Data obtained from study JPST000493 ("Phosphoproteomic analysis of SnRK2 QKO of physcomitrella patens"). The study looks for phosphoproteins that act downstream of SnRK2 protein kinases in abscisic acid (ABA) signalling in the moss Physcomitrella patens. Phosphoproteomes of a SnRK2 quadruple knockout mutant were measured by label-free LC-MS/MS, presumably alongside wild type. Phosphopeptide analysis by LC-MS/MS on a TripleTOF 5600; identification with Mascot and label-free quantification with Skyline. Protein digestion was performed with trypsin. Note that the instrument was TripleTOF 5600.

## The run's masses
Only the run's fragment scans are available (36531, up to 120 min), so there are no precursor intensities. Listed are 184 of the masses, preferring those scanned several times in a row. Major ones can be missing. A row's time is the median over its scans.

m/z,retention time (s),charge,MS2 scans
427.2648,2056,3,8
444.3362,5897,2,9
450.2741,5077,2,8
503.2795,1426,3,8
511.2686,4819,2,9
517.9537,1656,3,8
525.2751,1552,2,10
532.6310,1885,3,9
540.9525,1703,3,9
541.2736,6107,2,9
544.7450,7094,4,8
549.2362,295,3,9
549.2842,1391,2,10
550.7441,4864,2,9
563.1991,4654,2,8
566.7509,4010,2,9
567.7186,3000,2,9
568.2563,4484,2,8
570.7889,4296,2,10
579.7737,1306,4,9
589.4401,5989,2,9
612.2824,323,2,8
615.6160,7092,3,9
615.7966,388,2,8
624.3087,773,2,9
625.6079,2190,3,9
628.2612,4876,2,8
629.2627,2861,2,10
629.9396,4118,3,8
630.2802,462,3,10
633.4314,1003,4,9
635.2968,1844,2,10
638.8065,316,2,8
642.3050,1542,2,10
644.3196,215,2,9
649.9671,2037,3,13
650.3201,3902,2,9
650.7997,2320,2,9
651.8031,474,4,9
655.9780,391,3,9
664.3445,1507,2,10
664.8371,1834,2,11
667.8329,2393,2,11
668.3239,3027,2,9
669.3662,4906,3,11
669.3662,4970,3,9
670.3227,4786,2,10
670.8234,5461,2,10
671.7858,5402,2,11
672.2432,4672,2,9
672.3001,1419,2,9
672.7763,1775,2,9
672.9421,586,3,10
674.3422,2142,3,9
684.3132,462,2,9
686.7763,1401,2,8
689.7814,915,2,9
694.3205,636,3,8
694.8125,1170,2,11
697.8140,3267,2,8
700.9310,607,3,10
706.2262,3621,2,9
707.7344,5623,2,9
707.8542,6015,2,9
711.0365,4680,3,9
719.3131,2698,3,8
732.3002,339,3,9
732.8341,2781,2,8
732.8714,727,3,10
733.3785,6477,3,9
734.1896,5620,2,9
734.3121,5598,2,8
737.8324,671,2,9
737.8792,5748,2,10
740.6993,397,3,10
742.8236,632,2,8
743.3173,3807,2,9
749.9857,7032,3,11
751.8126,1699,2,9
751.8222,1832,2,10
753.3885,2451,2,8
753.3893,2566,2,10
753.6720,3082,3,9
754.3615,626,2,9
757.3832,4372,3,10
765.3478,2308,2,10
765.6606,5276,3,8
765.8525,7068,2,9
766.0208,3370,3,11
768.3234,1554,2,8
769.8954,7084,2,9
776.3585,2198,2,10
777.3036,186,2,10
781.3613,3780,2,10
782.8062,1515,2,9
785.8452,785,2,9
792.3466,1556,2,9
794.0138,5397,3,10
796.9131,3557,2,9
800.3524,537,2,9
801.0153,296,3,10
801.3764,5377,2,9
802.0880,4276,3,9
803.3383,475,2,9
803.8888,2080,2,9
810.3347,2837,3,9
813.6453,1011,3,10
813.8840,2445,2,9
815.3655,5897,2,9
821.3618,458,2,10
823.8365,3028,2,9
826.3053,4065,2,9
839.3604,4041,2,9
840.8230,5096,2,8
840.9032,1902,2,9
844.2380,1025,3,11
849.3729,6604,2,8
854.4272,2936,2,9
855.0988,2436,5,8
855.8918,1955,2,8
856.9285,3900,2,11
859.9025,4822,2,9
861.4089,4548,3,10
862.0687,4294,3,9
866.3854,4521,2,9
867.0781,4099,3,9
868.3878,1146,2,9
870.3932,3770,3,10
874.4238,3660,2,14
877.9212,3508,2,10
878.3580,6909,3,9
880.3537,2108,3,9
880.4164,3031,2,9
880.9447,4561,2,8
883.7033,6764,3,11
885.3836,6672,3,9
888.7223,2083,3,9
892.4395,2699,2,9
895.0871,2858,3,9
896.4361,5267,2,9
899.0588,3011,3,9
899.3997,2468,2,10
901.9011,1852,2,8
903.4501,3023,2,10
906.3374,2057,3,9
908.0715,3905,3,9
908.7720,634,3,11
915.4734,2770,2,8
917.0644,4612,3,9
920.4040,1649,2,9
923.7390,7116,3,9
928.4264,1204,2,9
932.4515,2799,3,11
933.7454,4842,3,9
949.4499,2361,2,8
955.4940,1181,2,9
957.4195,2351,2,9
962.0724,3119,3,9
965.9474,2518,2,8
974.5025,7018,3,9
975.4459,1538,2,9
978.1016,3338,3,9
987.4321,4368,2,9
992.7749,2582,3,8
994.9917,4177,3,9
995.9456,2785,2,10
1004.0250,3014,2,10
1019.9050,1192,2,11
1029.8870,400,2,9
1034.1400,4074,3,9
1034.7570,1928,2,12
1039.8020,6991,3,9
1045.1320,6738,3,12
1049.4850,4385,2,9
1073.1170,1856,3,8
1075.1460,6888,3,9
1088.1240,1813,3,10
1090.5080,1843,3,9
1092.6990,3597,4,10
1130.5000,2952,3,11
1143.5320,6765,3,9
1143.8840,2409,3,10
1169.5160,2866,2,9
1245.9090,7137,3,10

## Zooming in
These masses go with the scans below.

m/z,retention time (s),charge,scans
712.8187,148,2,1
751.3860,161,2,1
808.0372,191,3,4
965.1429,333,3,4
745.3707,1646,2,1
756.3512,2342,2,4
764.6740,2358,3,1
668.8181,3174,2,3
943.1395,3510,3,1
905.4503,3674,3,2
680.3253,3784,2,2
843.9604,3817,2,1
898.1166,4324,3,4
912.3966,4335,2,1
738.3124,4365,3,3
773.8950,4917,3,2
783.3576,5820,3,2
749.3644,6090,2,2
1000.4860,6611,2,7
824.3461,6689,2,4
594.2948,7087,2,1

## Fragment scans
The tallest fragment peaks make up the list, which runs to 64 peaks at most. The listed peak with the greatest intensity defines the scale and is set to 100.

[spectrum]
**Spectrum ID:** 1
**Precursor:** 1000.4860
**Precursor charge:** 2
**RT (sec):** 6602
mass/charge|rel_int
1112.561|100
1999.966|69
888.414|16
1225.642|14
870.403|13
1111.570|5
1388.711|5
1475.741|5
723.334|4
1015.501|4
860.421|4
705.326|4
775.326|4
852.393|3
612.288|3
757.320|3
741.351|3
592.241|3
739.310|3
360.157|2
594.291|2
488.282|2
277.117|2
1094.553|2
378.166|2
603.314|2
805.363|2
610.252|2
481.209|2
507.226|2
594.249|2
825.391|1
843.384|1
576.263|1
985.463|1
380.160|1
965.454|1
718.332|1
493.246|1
Putative peptide: FETFSYLPPLSDDQ[Deamidated]IAR
Posterior probability: 95%
Annotated peaks: {"277.117": "b2+", "360.157": "b3-H2O+", "378.166": "b3+", "488.282": "y4+", "507.226": "b4-H2O+", "594.249": "b5-H2O+", "603.314": "y5+", "718.332": "y6+", "757.320": "b6-H2O+", "775.326": "b6+", "805.363": "y7+", "860.421": "a7+", "870.403": "b7-H2O+", "888.414": "b7+", "985.463": "b8+", "1015.501": "y9+", "1094.553": "y10-H2O+", "1112.561": "y10+", "1225.642": "y11+", "1388.711": "y12+", "1475.741": "y13+", "1999.966": "prec+"}

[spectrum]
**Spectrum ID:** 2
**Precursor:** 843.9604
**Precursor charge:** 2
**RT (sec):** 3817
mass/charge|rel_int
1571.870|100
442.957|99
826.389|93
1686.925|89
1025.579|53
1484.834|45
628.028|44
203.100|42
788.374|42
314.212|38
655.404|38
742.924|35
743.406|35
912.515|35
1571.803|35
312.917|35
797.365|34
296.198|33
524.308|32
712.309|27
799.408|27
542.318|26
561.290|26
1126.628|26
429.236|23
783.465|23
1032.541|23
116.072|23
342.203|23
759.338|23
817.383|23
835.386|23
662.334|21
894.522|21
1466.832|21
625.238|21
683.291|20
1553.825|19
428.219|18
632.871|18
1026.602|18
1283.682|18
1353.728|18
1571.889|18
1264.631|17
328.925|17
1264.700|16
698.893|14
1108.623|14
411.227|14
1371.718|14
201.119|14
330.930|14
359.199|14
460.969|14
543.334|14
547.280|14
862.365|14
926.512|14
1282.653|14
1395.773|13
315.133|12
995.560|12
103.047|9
Putative peptide: ISLLDIQELTSSLASP
Posterior probability: 99%
Annotated peaks: {"116.072": "y1+", "203.100": "y2+", "296.198": "b3-H2O+", "314.212": "b3+", "342.203": "internal LLD", "429.236": "internal SLLD", "524.308": "b5-H2O+", "542.318": "b5+", "561.290": "y6+", "655.404": "b6+", "662.334": "y7+", "783.465": "b7+", "912.515": "b8+", "1025.579": "b9+", "1032.541": "y10+", "1108.623": "b10-H2O+", "1126.628": "b10+", "1283.682": "b12-NH3+", "1395.773": "b13-H2O+", "1466.832": "b14-H2O+", "1484.834": "b14+", "1553.825": "b15-H2O+", "1571.870": "b15+", "1686.925": "prec+"}

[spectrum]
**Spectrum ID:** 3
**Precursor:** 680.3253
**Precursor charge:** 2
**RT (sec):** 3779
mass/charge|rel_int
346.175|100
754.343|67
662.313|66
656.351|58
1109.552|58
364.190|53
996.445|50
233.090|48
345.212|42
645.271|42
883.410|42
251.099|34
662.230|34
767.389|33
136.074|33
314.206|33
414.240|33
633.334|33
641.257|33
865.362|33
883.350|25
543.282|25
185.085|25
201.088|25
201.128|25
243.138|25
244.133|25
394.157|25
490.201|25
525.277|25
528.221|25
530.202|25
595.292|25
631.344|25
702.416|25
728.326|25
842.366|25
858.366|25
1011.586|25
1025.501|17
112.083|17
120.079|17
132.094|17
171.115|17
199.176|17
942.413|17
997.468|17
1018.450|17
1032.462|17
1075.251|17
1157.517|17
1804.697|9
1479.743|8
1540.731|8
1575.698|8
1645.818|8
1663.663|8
Putative peptide: YSLLEIES[Phospho]PTK
Posterior probability: 98%
Annotated peaks: {"136.074": "imm. Y", "233.090": "b2-H2O+", "251.099": "b2+", "314.206": "internal SLL", "345.212": "y3+", "346.175": "b3-H2O+", "364.190": "b3+", "414.240": "y4-H3PO4+", "543.282": "y5-H3PO4+", "631.344": "prec-H3PO4++", "641.257": "y5+", "656.351": "y6-H3PO4+", "754.343": "y6+", "865.362": "y7-H2O+", "996.445": "y8+", "1011.586": "y9-H3PO4+", "1109.552": "y9+"}

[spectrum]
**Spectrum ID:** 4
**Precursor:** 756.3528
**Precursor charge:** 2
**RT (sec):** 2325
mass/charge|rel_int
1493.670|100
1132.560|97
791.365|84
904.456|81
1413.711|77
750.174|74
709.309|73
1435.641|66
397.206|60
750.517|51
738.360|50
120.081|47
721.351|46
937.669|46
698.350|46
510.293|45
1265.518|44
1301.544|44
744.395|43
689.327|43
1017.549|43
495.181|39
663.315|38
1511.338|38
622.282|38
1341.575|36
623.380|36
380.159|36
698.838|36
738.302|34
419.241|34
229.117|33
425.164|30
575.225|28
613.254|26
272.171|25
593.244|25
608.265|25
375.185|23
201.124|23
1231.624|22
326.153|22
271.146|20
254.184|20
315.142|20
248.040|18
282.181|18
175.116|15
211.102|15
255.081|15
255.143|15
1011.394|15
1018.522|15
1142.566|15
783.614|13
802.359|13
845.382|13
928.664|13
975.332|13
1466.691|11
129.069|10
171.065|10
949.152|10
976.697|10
Putative peptide: S[Phospho]LVDLIQEDFPR
Posterior probability: 90%
Annotated peaks: {"120.081": "imm. F", "175.116": "y1+", "255.143": "y2-NH3+", "272.171": "y2+", "282.181": "b3-H3PO4+", "380.159": "b3+", "397.206": "b4-H3PO4+", "419.241": "y3+", "495.181": "b4+", "510.293": "b5-H3PO4+", "608.265": "b5+", "623.380": "b6-H3PO4+", "663.315": "y5+", "721.351": "b6+", "791.365": "y6+", "904.456": "y7+", "1017.549": "y8+", "1132.560": "y9+", "1142.566": "b10-H3PO4+", "1231.624": "y10+"}

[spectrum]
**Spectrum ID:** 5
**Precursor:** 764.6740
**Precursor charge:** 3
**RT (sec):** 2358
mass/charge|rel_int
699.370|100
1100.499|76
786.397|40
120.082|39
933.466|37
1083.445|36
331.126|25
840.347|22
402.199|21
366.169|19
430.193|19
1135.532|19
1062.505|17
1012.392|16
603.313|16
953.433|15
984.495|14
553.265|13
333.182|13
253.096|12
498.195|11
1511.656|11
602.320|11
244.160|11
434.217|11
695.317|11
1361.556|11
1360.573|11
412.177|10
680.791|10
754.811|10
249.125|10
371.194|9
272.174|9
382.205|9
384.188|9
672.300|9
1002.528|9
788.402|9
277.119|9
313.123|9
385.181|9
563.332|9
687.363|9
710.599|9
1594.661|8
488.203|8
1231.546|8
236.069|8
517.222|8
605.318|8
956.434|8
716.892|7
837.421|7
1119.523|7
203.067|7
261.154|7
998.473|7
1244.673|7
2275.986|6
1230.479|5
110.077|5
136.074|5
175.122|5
Putative peptide: DHLGSNADSDAFEFSPPATADK
Posterior probability: 99%
Annotated peaks: {"120.082": "imm. F", "253.096": "b2+", "333.182": "y3+", "434.217": "y4+", "498.195": "b10-NH3++", "553.265": "internal PPATAD", "602.320": "y6+", "695.317": "b7+", "699.370": "y7+", "786.397": "y8+", "933.466": "y9+", "1012.392": "b10+", "1062.505": "y10+", "1083.445": "b11+", "1230.479": "b12+"}

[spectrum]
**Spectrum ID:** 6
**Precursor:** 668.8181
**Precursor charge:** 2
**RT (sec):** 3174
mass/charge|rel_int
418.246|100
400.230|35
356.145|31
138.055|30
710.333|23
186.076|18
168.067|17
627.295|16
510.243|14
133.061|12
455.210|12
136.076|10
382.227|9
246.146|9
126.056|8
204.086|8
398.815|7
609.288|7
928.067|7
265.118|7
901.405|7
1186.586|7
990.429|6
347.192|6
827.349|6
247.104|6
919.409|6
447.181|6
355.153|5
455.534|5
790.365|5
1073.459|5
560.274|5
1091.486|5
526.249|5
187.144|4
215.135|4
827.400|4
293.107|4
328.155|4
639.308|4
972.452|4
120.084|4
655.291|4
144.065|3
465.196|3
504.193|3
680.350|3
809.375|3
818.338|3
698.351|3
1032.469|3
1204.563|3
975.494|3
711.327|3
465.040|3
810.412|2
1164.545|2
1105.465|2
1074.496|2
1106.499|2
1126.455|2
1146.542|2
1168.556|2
Putative peptide: not identified

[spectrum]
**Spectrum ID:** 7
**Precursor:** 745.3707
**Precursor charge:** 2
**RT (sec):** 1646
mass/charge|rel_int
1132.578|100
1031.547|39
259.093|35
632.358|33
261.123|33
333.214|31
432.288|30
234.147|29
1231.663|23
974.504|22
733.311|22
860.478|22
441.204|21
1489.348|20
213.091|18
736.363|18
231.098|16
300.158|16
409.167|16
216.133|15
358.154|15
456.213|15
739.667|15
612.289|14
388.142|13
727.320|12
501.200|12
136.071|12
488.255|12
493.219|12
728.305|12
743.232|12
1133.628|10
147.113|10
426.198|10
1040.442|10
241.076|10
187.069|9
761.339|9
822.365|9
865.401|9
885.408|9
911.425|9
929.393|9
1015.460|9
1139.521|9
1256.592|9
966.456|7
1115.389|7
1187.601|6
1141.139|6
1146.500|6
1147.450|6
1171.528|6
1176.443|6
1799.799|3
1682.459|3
Putative peptide: EEVTGNDIAEVVSK
Posterior probability: 99%
Annotated peaks: {"147.113": "y1+", "216.133": "y2-H2O+", "231.098": "a2+", "234.147": "y2+", "259.093": "b2+", "300.158": "internal DIA", "333.214": "y3+", "358.154": "b3+", "432.288": "y4+", "441.204": "b4-H2O+", "632.358": "y6+", "736.363": "prec-H2O++", "860.478": "y8+", "911.425": "b9-H2O+", "974.504": "y9+", "1031.547": "y10+", "1040.442": "b10-H2O+", "1132.578": "y11+", "1139.521": "b11-H2O+", "1231.663": "y12+", "1256.592": "b12+"}

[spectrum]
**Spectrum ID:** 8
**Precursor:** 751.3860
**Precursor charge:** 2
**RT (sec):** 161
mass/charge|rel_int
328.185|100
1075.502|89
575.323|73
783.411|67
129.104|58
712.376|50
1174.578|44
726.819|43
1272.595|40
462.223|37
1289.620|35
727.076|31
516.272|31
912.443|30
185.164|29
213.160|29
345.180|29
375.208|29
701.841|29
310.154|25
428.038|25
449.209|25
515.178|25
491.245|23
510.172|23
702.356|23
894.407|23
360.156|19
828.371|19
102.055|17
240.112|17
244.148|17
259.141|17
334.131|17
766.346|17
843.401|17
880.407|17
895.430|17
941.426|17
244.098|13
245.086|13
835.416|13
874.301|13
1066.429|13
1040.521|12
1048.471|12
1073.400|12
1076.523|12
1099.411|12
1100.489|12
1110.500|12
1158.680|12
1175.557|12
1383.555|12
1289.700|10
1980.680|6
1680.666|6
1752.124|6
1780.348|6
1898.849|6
Putative peptide: VLDVYEAHLSNNK
Posterior probability: 99%
Annotated peaks: {"102.055": "imm. E", "185.164": "a2+", "213.160": "b2+", "328.185": "b3+", "462.223": "y4+", "491.245": "internal LDVY", "575.323": "y5+", "701.841": "y12++", "712.376": "y6+", "783.411": "y7+", "895.430": "y8-NH3+", "912.443": "y8+", "1040.521": "b9+", "1075.502": "y9+", "1174.578": "y10+", "1272.595": "y11-NH3+", "1289.620": "y11+"}

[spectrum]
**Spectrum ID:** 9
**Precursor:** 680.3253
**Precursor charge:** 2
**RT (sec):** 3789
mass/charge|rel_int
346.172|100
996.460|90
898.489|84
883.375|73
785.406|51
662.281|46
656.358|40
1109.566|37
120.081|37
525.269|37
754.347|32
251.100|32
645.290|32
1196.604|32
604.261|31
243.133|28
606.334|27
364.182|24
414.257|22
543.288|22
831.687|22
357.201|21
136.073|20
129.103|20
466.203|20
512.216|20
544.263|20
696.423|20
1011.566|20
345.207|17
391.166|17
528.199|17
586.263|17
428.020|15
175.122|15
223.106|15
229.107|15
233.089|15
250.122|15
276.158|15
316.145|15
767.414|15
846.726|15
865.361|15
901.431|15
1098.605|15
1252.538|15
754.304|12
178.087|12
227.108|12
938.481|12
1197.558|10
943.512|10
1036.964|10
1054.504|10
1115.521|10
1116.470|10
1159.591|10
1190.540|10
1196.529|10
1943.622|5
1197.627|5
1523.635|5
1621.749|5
Same precursor as scan 3 and at about the same time. The peaks in common include that scan's b2+, b3+, y3+, y6+, y8+ and y9+.
Putative peptide: YSLLEIES[Phospho]PTK
Posterior probability: 95%
Annotated peaks: {"129.103": "y1-H2O+", "136.073": "imm. Y", "223.106": "a2+", "233.089": "b2-H2O+", "243.133": "internal LE", "251.100": "b2+", "345.207": "y3+", "346.172": "b3-H2O+", "364.182": "b3+", "512.216": "y4+", "543.288": "y5-H3PO4+", "656.358": "y6-H3PO4+", "754.347": "y6+", "785.406": "y7-H3PO4+", "865.361": "y7-H2O+", "883.375": "y7+", "898.489": "y8-H3PO4+", "996.460": "y8+", "1011.566": "y9-H3PO4+", "1098.605": "y10-H3PO4+", "1109.566": "y9+", "1196.604": "y10+"}

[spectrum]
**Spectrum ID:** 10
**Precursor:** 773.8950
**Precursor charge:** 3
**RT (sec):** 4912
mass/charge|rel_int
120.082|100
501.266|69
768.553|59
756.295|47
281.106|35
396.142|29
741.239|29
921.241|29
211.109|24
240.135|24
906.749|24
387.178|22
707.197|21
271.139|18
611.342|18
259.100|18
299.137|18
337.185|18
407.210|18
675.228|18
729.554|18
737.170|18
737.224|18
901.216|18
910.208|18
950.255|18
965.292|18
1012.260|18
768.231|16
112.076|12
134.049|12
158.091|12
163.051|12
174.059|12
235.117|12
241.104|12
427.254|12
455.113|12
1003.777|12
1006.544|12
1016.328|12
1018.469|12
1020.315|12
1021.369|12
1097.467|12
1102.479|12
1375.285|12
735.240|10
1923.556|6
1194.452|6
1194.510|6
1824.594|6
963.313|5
Putative peptide: no confident match

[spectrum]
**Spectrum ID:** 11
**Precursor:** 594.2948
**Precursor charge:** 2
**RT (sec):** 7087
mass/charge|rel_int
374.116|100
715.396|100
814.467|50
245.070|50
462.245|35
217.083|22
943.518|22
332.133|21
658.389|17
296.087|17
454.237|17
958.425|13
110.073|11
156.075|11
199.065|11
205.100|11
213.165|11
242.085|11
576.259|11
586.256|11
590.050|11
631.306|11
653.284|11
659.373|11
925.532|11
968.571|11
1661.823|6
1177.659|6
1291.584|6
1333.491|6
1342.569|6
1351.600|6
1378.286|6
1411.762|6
Putative peptide: DEEVGPVSIDK
Posterior probability: 70%
Annotated peaks: {"217.083": "a2+", "374.116": "b3+", "658.389": "y6+", "715.396": "y7+", "814.467": "y8+", "943.518": "y9+"}

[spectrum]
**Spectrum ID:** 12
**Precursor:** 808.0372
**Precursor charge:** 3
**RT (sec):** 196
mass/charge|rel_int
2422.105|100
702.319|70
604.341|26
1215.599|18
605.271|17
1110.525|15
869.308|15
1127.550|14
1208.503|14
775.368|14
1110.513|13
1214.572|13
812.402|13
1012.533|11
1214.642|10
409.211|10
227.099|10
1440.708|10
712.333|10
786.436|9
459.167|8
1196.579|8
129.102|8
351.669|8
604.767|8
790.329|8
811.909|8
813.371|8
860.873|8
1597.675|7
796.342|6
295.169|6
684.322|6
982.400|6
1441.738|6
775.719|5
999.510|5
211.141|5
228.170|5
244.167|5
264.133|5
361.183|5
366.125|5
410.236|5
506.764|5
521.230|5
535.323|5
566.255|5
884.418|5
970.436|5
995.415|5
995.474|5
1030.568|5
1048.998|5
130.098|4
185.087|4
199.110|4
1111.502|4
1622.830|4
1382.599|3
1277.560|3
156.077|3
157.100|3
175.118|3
Putative peptide: VKPLNSGNETSSPELS[Phospho]PPPS[Phospho]PK
Posterior probability: 90%
Annotated peaks: {"129.102": "y1-H2O+", "157.100": "y3-H3PO4++", "211.141": "b2-NH3+", "228.170": "b2+", "244.167": "y2+", "351.669": "y6++", "410.236": "y4-H3PO4+", "459.167": "internal S[Phospho]PPP", "535.323": "b5-NH3+", "604.341": "y6-H3PO4+", "605.271": "y5+", "684.322": "y6-H2O+", "702.319": "y6+", "712.333": "b14-NH3++", "775.368": "prec-H3PO4+++", "811.909": "b16-H3PO4++", "869.308": "y7+", "884.418": "y8-H3PO4+", "982.400": "y8+", "1048.998": "y20-H3PO4++", "1110.525": "b11-NH3+", "1127.550": "b11+", "1196.579": "b12-H2O+", "1208.503": "y10+", "1440.708": "b14+", "1622.830": "b16-H3PO4+", "2422.105": "prec+"}

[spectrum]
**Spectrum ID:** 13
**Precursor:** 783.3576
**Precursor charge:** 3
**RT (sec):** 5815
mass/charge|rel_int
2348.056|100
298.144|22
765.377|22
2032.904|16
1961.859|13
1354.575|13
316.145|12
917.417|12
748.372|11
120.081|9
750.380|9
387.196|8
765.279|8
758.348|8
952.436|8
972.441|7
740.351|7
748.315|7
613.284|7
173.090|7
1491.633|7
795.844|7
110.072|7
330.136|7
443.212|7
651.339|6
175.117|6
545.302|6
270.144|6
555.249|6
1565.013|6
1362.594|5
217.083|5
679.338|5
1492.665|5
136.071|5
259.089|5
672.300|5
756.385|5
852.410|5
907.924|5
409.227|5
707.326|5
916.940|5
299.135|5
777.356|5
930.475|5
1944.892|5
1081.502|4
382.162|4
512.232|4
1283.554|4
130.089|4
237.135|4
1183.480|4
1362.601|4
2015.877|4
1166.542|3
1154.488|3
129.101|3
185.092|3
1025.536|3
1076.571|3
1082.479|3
Putative peptide: DSLAEELVHATTQC[Glutathione]EQLR
Posterior probability: 85%
Annotated peaks: {"110.072": "imm. H", "175.117": "y1+", "298.144": "b3-H2O+", "316.145": "b3+", "443.212": "internal LAEE", "545.302": "y4+", "740.351": "b7-H2O+", "758.348": "b7+", "777.356": "prec-H2O+++", "795.844": "y11++", "852.410": "y12++", "907.924": "y13-H2O++", "972.441": "y14-H2O++", "1283.554": "y8+", "1354.575": "y9+", "1491.633": "y10+", "1961.859": "y14+", "2015.877": "y15-NH3+", "2032.904": "y15+", "2348.056": "prec+"}

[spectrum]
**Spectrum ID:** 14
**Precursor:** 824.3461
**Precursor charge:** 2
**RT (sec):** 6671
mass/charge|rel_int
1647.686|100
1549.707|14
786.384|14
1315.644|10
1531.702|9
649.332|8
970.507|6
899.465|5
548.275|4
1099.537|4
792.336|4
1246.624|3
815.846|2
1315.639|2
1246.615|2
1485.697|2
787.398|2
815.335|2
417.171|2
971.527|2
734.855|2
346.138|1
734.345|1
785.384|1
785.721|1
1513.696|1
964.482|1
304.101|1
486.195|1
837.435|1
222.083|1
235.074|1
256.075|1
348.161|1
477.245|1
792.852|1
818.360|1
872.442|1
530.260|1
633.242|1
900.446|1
Putative peptide: M[Oxidation]SS[Phospho]FEALHTATNSR
Posterior probability: 95%
Annotated peaks: {"235.074": "b2+", "304.101": "b3-H3PO4+", "477.245": "y4+", "530.260": "y5-H2O+", "548.275": "y5+", "649.332": "y6+", "786.384": "y7+", "815.335": "prec-H2O++", "815.846": "prec-NH3++", "899.465": "y8+", "970.507": "y9+", "1099.537": "y10+", "1246.615": "y11+", "1315.639": "y12-H3PO4+", "1647.686": "prec+"}

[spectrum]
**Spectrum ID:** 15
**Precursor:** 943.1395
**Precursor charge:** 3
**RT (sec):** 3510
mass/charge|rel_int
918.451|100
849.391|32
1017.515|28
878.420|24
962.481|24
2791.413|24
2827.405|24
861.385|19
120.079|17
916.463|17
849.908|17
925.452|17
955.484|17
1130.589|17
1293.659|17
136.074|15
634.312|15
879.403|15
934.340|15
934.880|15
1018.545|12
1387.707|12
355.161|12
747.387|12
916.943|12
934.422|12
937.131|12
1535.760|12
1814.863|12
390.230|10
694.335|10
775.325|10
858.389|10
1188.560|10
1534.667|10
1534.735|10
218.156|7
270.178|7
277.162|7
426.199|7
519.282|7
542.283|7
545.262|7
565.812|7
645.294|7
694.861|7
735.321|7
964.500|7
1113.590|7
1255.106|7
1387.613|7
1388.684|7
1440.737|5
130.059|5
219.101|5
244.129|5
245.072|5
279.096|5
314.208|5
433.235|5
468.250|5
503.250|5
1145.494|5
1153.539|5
Putative peptide: ILSGEFDSLPEQAFYLVGNIDEATAK
Posterior probability: 99%
Annotated peaks: {"120.079": "imm. F", "136.074": "imm. Y", "244.129": "internal ATA", "314.208": "b3+", "355.161": "internal PEQ", "390.230": "y4+", "426.199": "internal PEQA", "519.282": "y5+", "565.812": "y11++", "634.312": "y6+", "747.387": "y7+", "849.391": "b8+", "918.451": "y9+", "937.131": "prec-H2O+++", "962.481": "b9+", "1017.515": "y10+", "1113.590": "y11-NH3+", "1130.589": "y11+", "1188.560": "b11+", "1293.659": "y12+", "1440.737": "y13+", "1534.735": "b14+", "2827.405": "prec+"}

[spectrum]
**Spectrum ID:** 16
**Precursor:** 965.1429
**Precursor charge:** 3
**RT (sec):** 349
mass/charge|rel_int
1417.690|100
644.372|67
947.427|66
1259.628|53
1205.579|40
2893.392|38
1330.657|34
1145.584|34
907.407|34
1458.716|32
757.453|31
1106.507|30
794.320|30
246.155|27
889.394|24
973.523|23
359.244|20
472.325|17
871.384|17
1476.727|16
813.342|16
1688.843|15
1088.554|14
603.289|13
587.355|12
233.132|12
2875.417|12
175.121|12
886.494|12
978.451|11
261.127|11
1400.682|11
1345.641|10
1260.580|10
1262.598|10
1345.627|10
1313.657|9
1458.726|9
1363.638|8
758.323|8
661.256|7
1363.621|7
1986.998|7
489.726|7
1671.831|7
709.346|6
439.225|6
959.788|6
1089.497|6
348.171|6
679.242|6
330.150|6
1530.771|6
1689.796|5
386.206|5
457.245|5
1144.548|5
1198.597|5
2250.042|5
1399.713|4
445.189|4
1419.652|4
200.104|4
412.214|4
Putative peptide: M[Oxidation]ISTSEEIAQVGTISANGDSEIGDLLAR
Posterior probability: 99%
Annotated peaks: {"175.121": "y1+", "200.104": "internal AQ", "233.132": "a2+", "246.155": "y2+", "261.127": "b2+", "330.150": "b3-H2O+", "359.244": "y3+", "386.206": "internal QVGT", "445.189": "internal DSEI", "472.325": "y4+", "587.355": "y5+", "644.372": "y6+", "709.346": "y14++", "757.453": "y7+", "794.320": "b7+", "886.494": "y8+", "889.394": "b8-H2O+", "907.407": "b8+", "973.523": "y9+", "978.451": "b9+", "1088.554": "y10+", "1089.497": "b10-NH3+", "1106.507": "b10+", "1145.584": "y11+", "1198.597": "b12-CH4SO+", "1205.579": "b11+", "1259.628": "y12+", "1262.598": "b12+", "1313.657": "y13-NH3+", "1330.657": "y13+", "1345.627": "b13-H2O+", "1363.638": "b13+", "1400.682": "y14-NH3+", "1417.690": "y14+", "1458.716": "b14-H2O+", "1476.727": "b14+", "1530.771": "y15+", "1671.831": "y17-NH3+", "1688.843": "y17+", "1986.998": "y20+", "2250.042": "b22+", "2893.392": "prec+"}

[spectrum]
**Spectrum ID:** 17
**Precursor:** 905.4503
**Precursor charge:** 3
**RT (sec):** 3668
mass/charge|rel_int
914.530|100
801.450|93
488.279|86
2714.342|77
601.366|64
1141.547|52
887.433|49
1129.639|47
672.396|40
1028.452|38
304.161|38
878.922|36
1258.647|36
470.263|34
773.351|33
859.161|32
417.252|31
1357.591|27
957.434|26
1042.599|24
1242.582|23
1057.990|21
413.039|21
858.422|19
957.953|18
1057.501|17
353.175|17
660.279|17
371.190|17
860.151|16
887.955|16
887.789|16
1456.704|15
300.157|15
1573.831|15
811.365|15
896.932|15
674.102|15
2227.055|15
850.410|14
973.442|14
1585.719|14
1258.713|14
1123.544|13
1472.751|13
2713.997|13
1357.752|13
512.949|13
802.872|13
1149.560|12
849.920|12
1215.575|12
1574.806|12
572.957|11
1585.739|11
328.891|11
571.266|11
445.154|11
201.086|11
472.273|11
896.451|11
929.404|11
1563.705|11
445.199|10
Putative peptide: EAVAVNDEEAITDVESQLEAIAIER
Posterior probability: 99%
Annotated peaks: {"201.086": "b2+", "300.157": "b3+", "304.161": "y2+", "353.175": "b4-H2O+", "371.190": "b4+", "417.252": "y3+", "445.154": "internal DEEA", "470.263": "b5+", "488.279": "y4+", "601.366": "y5+", "672.396": "y6+", "801.450": "y7+", "914.530": "y8+", "957.434": "b9+", "1028.452": "b10+", "1042.599": "y9+", "1057.501": "y19-NH3++", "1123.544": "b11-H2O+", "1129.639": "y10+", "1141.547": "b11+", "1242.582": "b12+", "1258.647": "y11+", "1357.591": "b13+", "1357.752": "y12+", "1456.704": "b14+", "1472.751": "y13+", "1573.831": "y14+", "1585.719": "b15+", "2227.055": "b21+", "2714.342": "prec+"}

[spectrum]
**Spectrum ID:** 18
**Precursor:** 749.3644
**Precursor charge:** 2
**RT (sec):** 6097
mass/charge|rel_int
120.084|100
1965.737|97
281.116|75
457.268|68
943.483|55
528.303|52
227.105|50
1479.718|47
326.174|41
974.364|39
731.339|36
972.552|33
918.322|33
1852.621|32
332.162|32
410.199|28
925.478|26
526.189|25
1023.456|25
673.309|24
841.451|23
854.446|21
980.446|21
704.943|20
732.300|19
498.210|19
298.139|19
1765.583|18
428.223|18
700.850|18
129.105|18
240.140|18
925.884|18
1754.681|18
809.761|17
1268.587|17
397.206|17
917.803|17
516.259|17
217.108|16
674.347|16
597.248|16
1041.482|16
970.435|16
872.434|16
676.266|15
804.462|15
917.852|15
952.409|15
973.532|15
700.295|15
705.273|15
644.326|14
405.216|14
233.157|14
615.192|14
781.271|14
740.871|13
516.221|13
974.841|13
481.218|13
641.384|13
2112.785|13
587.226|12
Putative peptide: STVGT[Phospho]PAYIAPEVL
Posterior probability: 50%
Not ruled out: ST[Phospho]VGTPAYIAPEVL (prob. 15%); S[Phospho]TVGTPAYIAPEVL (prob. 5%)
The peaks do not settle the modification site.
Annotated peaks for the leading candidate: {"326.174": "internal PEV", "332.162": "internal PAY", "428.223": "b5-H3PO4+", "457.268": "y4+", "526.189": "b5+", "528.303": "y5+", "641.384": "y6+", "676.266": "b7-H2O+", "740.871": "prec-NH3++", "804.462": "y7+", "872.434": "b9-H3PO4+", "943.483": "b10-H3PO4+", "952.409": "b9-H2O+", "970.435": "b9+", "972.552": "y9+", "1023.456": "b10-H2O+", "1041.482": "b10+"}

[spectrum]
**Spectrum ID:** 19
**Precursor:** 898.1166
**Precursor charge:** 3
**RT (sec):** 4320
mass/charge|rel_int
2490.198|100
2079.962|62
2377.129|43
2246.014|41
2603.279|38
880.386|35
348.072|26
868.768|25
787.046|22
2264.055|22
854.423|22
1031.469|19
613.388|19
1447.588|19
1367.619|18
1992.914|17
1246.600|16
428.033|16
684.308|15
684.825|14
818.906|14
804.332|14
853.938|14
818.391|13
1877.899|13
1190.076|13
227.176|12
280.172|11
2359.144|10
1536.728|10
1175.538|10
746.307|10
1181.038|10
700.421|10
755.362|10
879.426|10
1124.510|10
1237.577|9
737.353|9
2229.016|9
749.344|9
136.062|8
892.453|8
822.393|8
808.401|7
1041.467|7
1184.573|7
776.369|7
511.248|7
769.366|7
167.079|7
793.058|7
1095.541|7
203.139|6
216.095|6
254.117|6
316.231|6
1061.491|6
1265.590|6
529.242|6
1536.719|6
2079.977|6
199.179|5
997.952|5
Putative peptide: SQALEAHAASFASHQVAGNDSPSLLIA
Posterior probability: 99%
Annotated peaks: {"199.179": "internal LL-CO", "203.139": "y2+", "216.095": "b2+", "227.176": "internal LL", "511.248": "b5-H2O+", "613.388": "y6+", "700.421": "y7+", "737.353": "b7+", "808.401": "b8+", "818.391": "b16++", "879.426": "b9+", "892.453": "prec-NH3+++", "1031.469": "b21-H2O++", "1095.541": "b11-H2O+", "1184.573": "b12+", "1536.719": "b15+", "1877.899": "b19+", "1992.914": "b20+", "2079.962": "b21+", "2246.014": "b23-H2O+", "2264.055": "b23+", "2359.144": "b24-H2O+", "2377.129": "b24+", "2490.198": "b25+", "2603.279": "b26+"}

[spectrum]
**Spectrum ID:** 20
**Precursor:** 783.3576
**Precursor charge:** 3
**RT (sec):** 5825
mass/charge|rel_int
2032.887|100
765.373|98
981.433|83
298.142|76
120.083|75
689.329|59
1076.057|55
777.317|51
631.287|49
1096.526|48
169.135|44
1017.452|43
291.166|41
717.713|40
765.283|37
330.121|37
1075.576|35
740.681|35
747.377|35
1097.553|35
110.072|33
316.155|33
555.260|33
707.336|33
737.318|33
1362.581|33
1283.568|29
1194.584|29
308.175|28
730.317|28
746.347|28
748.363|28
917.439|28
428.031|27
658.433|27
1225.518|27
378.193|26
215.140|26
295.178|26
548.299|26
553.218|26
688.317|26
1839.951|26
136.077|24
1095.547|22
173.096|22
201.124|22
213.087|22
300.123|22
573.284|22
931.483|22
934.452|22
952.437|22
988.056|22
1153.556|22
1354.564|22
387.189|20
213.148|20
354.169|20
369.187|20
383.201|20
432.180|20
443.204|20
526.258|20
Putative peptide: unassigned

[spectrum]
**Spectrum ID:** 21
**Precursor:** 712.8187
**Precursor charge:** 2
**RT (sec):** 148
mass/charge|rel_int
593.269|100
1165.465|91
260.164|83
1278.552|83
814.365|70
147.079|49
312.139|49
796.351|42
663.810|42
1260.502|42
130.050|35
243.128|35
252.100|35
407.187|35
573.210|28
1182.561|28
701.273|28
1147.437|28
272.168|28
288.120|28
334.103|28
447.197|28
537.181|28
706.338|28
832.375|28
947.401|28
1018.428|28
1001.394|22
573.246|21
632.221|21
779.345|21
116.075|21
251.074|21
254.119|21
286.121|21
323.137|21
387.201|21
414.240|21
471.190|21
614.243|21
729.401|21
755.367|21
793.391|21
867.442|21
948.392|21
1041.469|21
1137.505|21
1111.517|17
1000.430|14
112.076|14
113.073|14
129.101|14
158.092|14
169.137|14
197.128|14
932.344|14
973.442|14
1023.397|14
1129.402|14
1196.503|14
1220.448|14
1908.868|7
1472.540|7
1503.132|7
Putative peptide: EGTSQESIDAM[Oxidation]LQ
Posterior probability: 90%
Annotated peaks: {"130.050": "y1-NH3+", "147.079": "y1+", "260.164": "y2+", "288.120": "b3+", "414.240": "y4-CH4SO+", "593.269": "y5+", "614.243": "b6-H2O+", "701.273": "b7-H2O+", "706.338": "y6+", "793.391": "y7+", "814.365": "b8-H2O+", "832.375": "b8+", "947.401": "b9+", "1000.430": "b10-H2O+", "1001.394": "b10-NH3+", "1018.428": "b10+", "1137.505": "y10+", "1147.437": "b11-H2O+", "1165.465": "b11+", "1278.552": "b12+"}

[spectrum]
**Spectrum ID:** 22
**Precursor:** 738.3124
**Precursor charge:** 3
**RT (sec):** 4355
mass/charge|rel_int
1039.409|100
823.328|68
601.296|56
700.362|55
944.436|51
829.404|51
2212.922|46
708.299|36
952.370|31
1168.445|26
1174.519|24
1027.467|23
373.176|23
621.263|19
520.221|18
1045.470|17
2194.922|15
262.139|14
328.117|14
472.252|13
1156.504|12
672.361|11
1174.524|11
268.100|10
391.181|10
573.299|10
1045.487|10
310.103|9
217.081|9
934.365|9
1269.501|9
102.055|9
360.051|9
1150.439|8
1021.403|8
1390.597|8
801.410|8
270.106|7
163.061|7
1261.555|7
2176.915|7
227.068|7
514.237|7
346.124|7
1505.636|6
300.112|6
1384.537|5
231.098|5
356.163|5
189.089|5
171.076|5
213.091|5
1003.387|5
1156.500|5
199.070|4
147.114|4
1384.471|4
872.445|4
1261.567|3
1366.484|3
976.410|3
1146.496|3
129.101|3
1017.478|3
Putative peptide: SREVEVEDTESEDSTEEDK
Posterior probability: 99%
Annotated peaks: {"102.055": "imm. E", "129.101": "y1-H2O+", "147.114": "y1+", "171.076": "internal ST-H2O", "189.089": "internal ST", "199.070": "internal DT-H2O", "217.081": "internal DT", "231.098": "internal TE", "262.139": "y2+", "346.124": "internal EDT", "356.163": "b3-NH3+", "373.176": "b3+", "391.181": "y3+", "472.252": "b4+", "514.237": "b9-H2O++", "520.221": "y4+", "573.299": "a5+", "601.296": "b5+", "621.263": "y5+", "700.362": "b6+", "708.299": "y6+", "801.410": "a7+", "823.328": "y7+", "829.404": "b7+", "934.365": "y8-H2O+", "944.436": "b8+", "952.370": "y8+", "976.410": "b17++", "1017.478": "a9+", "1021.403": "y9-H2O+", "1027.467": "b9-H2O+", "1039.409": "y9+", "1045.487": "b9+", "1150.439": "y10-H2O+", "1156.504": "b10-H2O+", "1168.445": "y10+", "1174.524": "b10+", "1261.555": "b11+", "1269.501": "y11+", "1384.537": "y12+", "1390.597": "b12+", "1505.636": "b13+", "2212.922": "prec+"}

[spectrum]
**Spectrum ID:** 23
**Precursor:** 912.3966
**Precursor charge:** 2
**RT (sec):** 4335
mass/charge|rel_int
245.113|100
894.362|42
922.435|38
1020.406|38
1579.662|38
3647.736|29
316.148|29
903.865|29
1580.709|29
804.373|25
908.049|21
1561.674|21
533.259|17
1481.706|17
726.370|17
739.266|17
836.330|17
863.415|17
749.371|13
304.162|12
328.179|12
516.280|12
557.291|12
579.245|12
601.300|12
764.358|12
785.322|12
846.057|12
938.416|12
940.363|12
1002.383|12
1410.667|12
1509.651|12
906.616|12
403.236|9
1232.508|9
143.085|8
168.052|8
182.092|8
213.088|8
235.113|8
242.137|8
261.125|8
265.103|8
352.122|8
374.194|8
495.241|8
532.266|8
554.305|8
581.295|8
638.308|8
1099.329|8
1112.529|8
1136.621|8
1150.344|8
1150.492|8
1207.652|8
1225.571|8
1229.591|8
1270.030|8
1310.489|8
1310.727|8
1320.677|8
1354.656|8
Putative peptide: M[Oxidation]LAYS[Phospho]TVGTPDYIAPE
Posterior probability: 40%
Not ruled out: M[Oxidation]LAYST[Phospho]VGTPDYIAPE (prob. 25%)
The peaks do not settle the modification site.
Annotated peaks for the leading candidate: {"245.113": "y2+", "261.125": "b2+", "304.162": "a3+", "316.148": "y3+", "764.358": "b7-H3PO4+", "804.373": "y7+", "903.865": "prec-NH3++", "922.435": "b9-H3PO4+", "1002.383": "b9-H2O+", "1020.406": "b9+", "1410.667": "b13-H3PO4+", "1481.706": "b14-H3PO4+", "1561.674": "b14-H2O+", "1579.662": "b14+"}

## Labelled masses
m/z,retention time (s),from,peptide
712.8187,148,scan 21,EGTSQESIDAM[Oxidation]LQ
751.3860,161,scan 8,VLDVYEAHLSNNK
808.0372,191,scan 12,VKPLNSGNETSSPELS[Phospho]PPPS[Phospho]PK
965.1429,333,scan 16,M[Oxidation]ISTSEEIAQVGTISANGDSEIGDLLAR
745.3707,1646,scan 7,EEVTGNDIAEVVSK
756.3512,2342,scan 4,S[Phospho]LVDLIQEDFPR
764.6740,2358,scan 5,DHLGSNADSDAFEFSPPATADK
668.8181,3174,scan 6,not assigned
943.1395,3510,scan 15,ILSGEFDSLPEQAFYLVGNIDEATAK
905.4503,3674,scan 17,EAVAVNDEEAITDVESQLEAIAIER
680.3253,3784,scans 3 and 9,YSLLEIES[Phospho]PTK
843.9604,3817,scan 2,ISLLDIQELTSSLASP
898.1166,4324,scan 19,SQALEAHAASFASHQVAGNDSPSLLIA
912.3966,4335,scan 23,M[Oxidation]LAYS[Phospho]TVGTPDYIAPE (only a guess)
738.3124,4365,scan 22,SREVEVEDTESEDSTEEDK
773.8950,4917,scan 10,not assigned
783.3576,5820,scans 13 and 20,DSLAEELVHATTQC[Glutathione]EQLR
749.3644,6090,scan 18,STVGT[Phospho]PAYIAPEVL (uncertain)
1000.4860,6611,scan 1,FETFSYLPPLSDDQ[Deamidated]IAR
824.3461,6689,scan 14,M[Oxidation]SS[Phospho]FEALHTATNSR
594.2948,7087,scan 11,DEEVGPVSIDK (uncertain)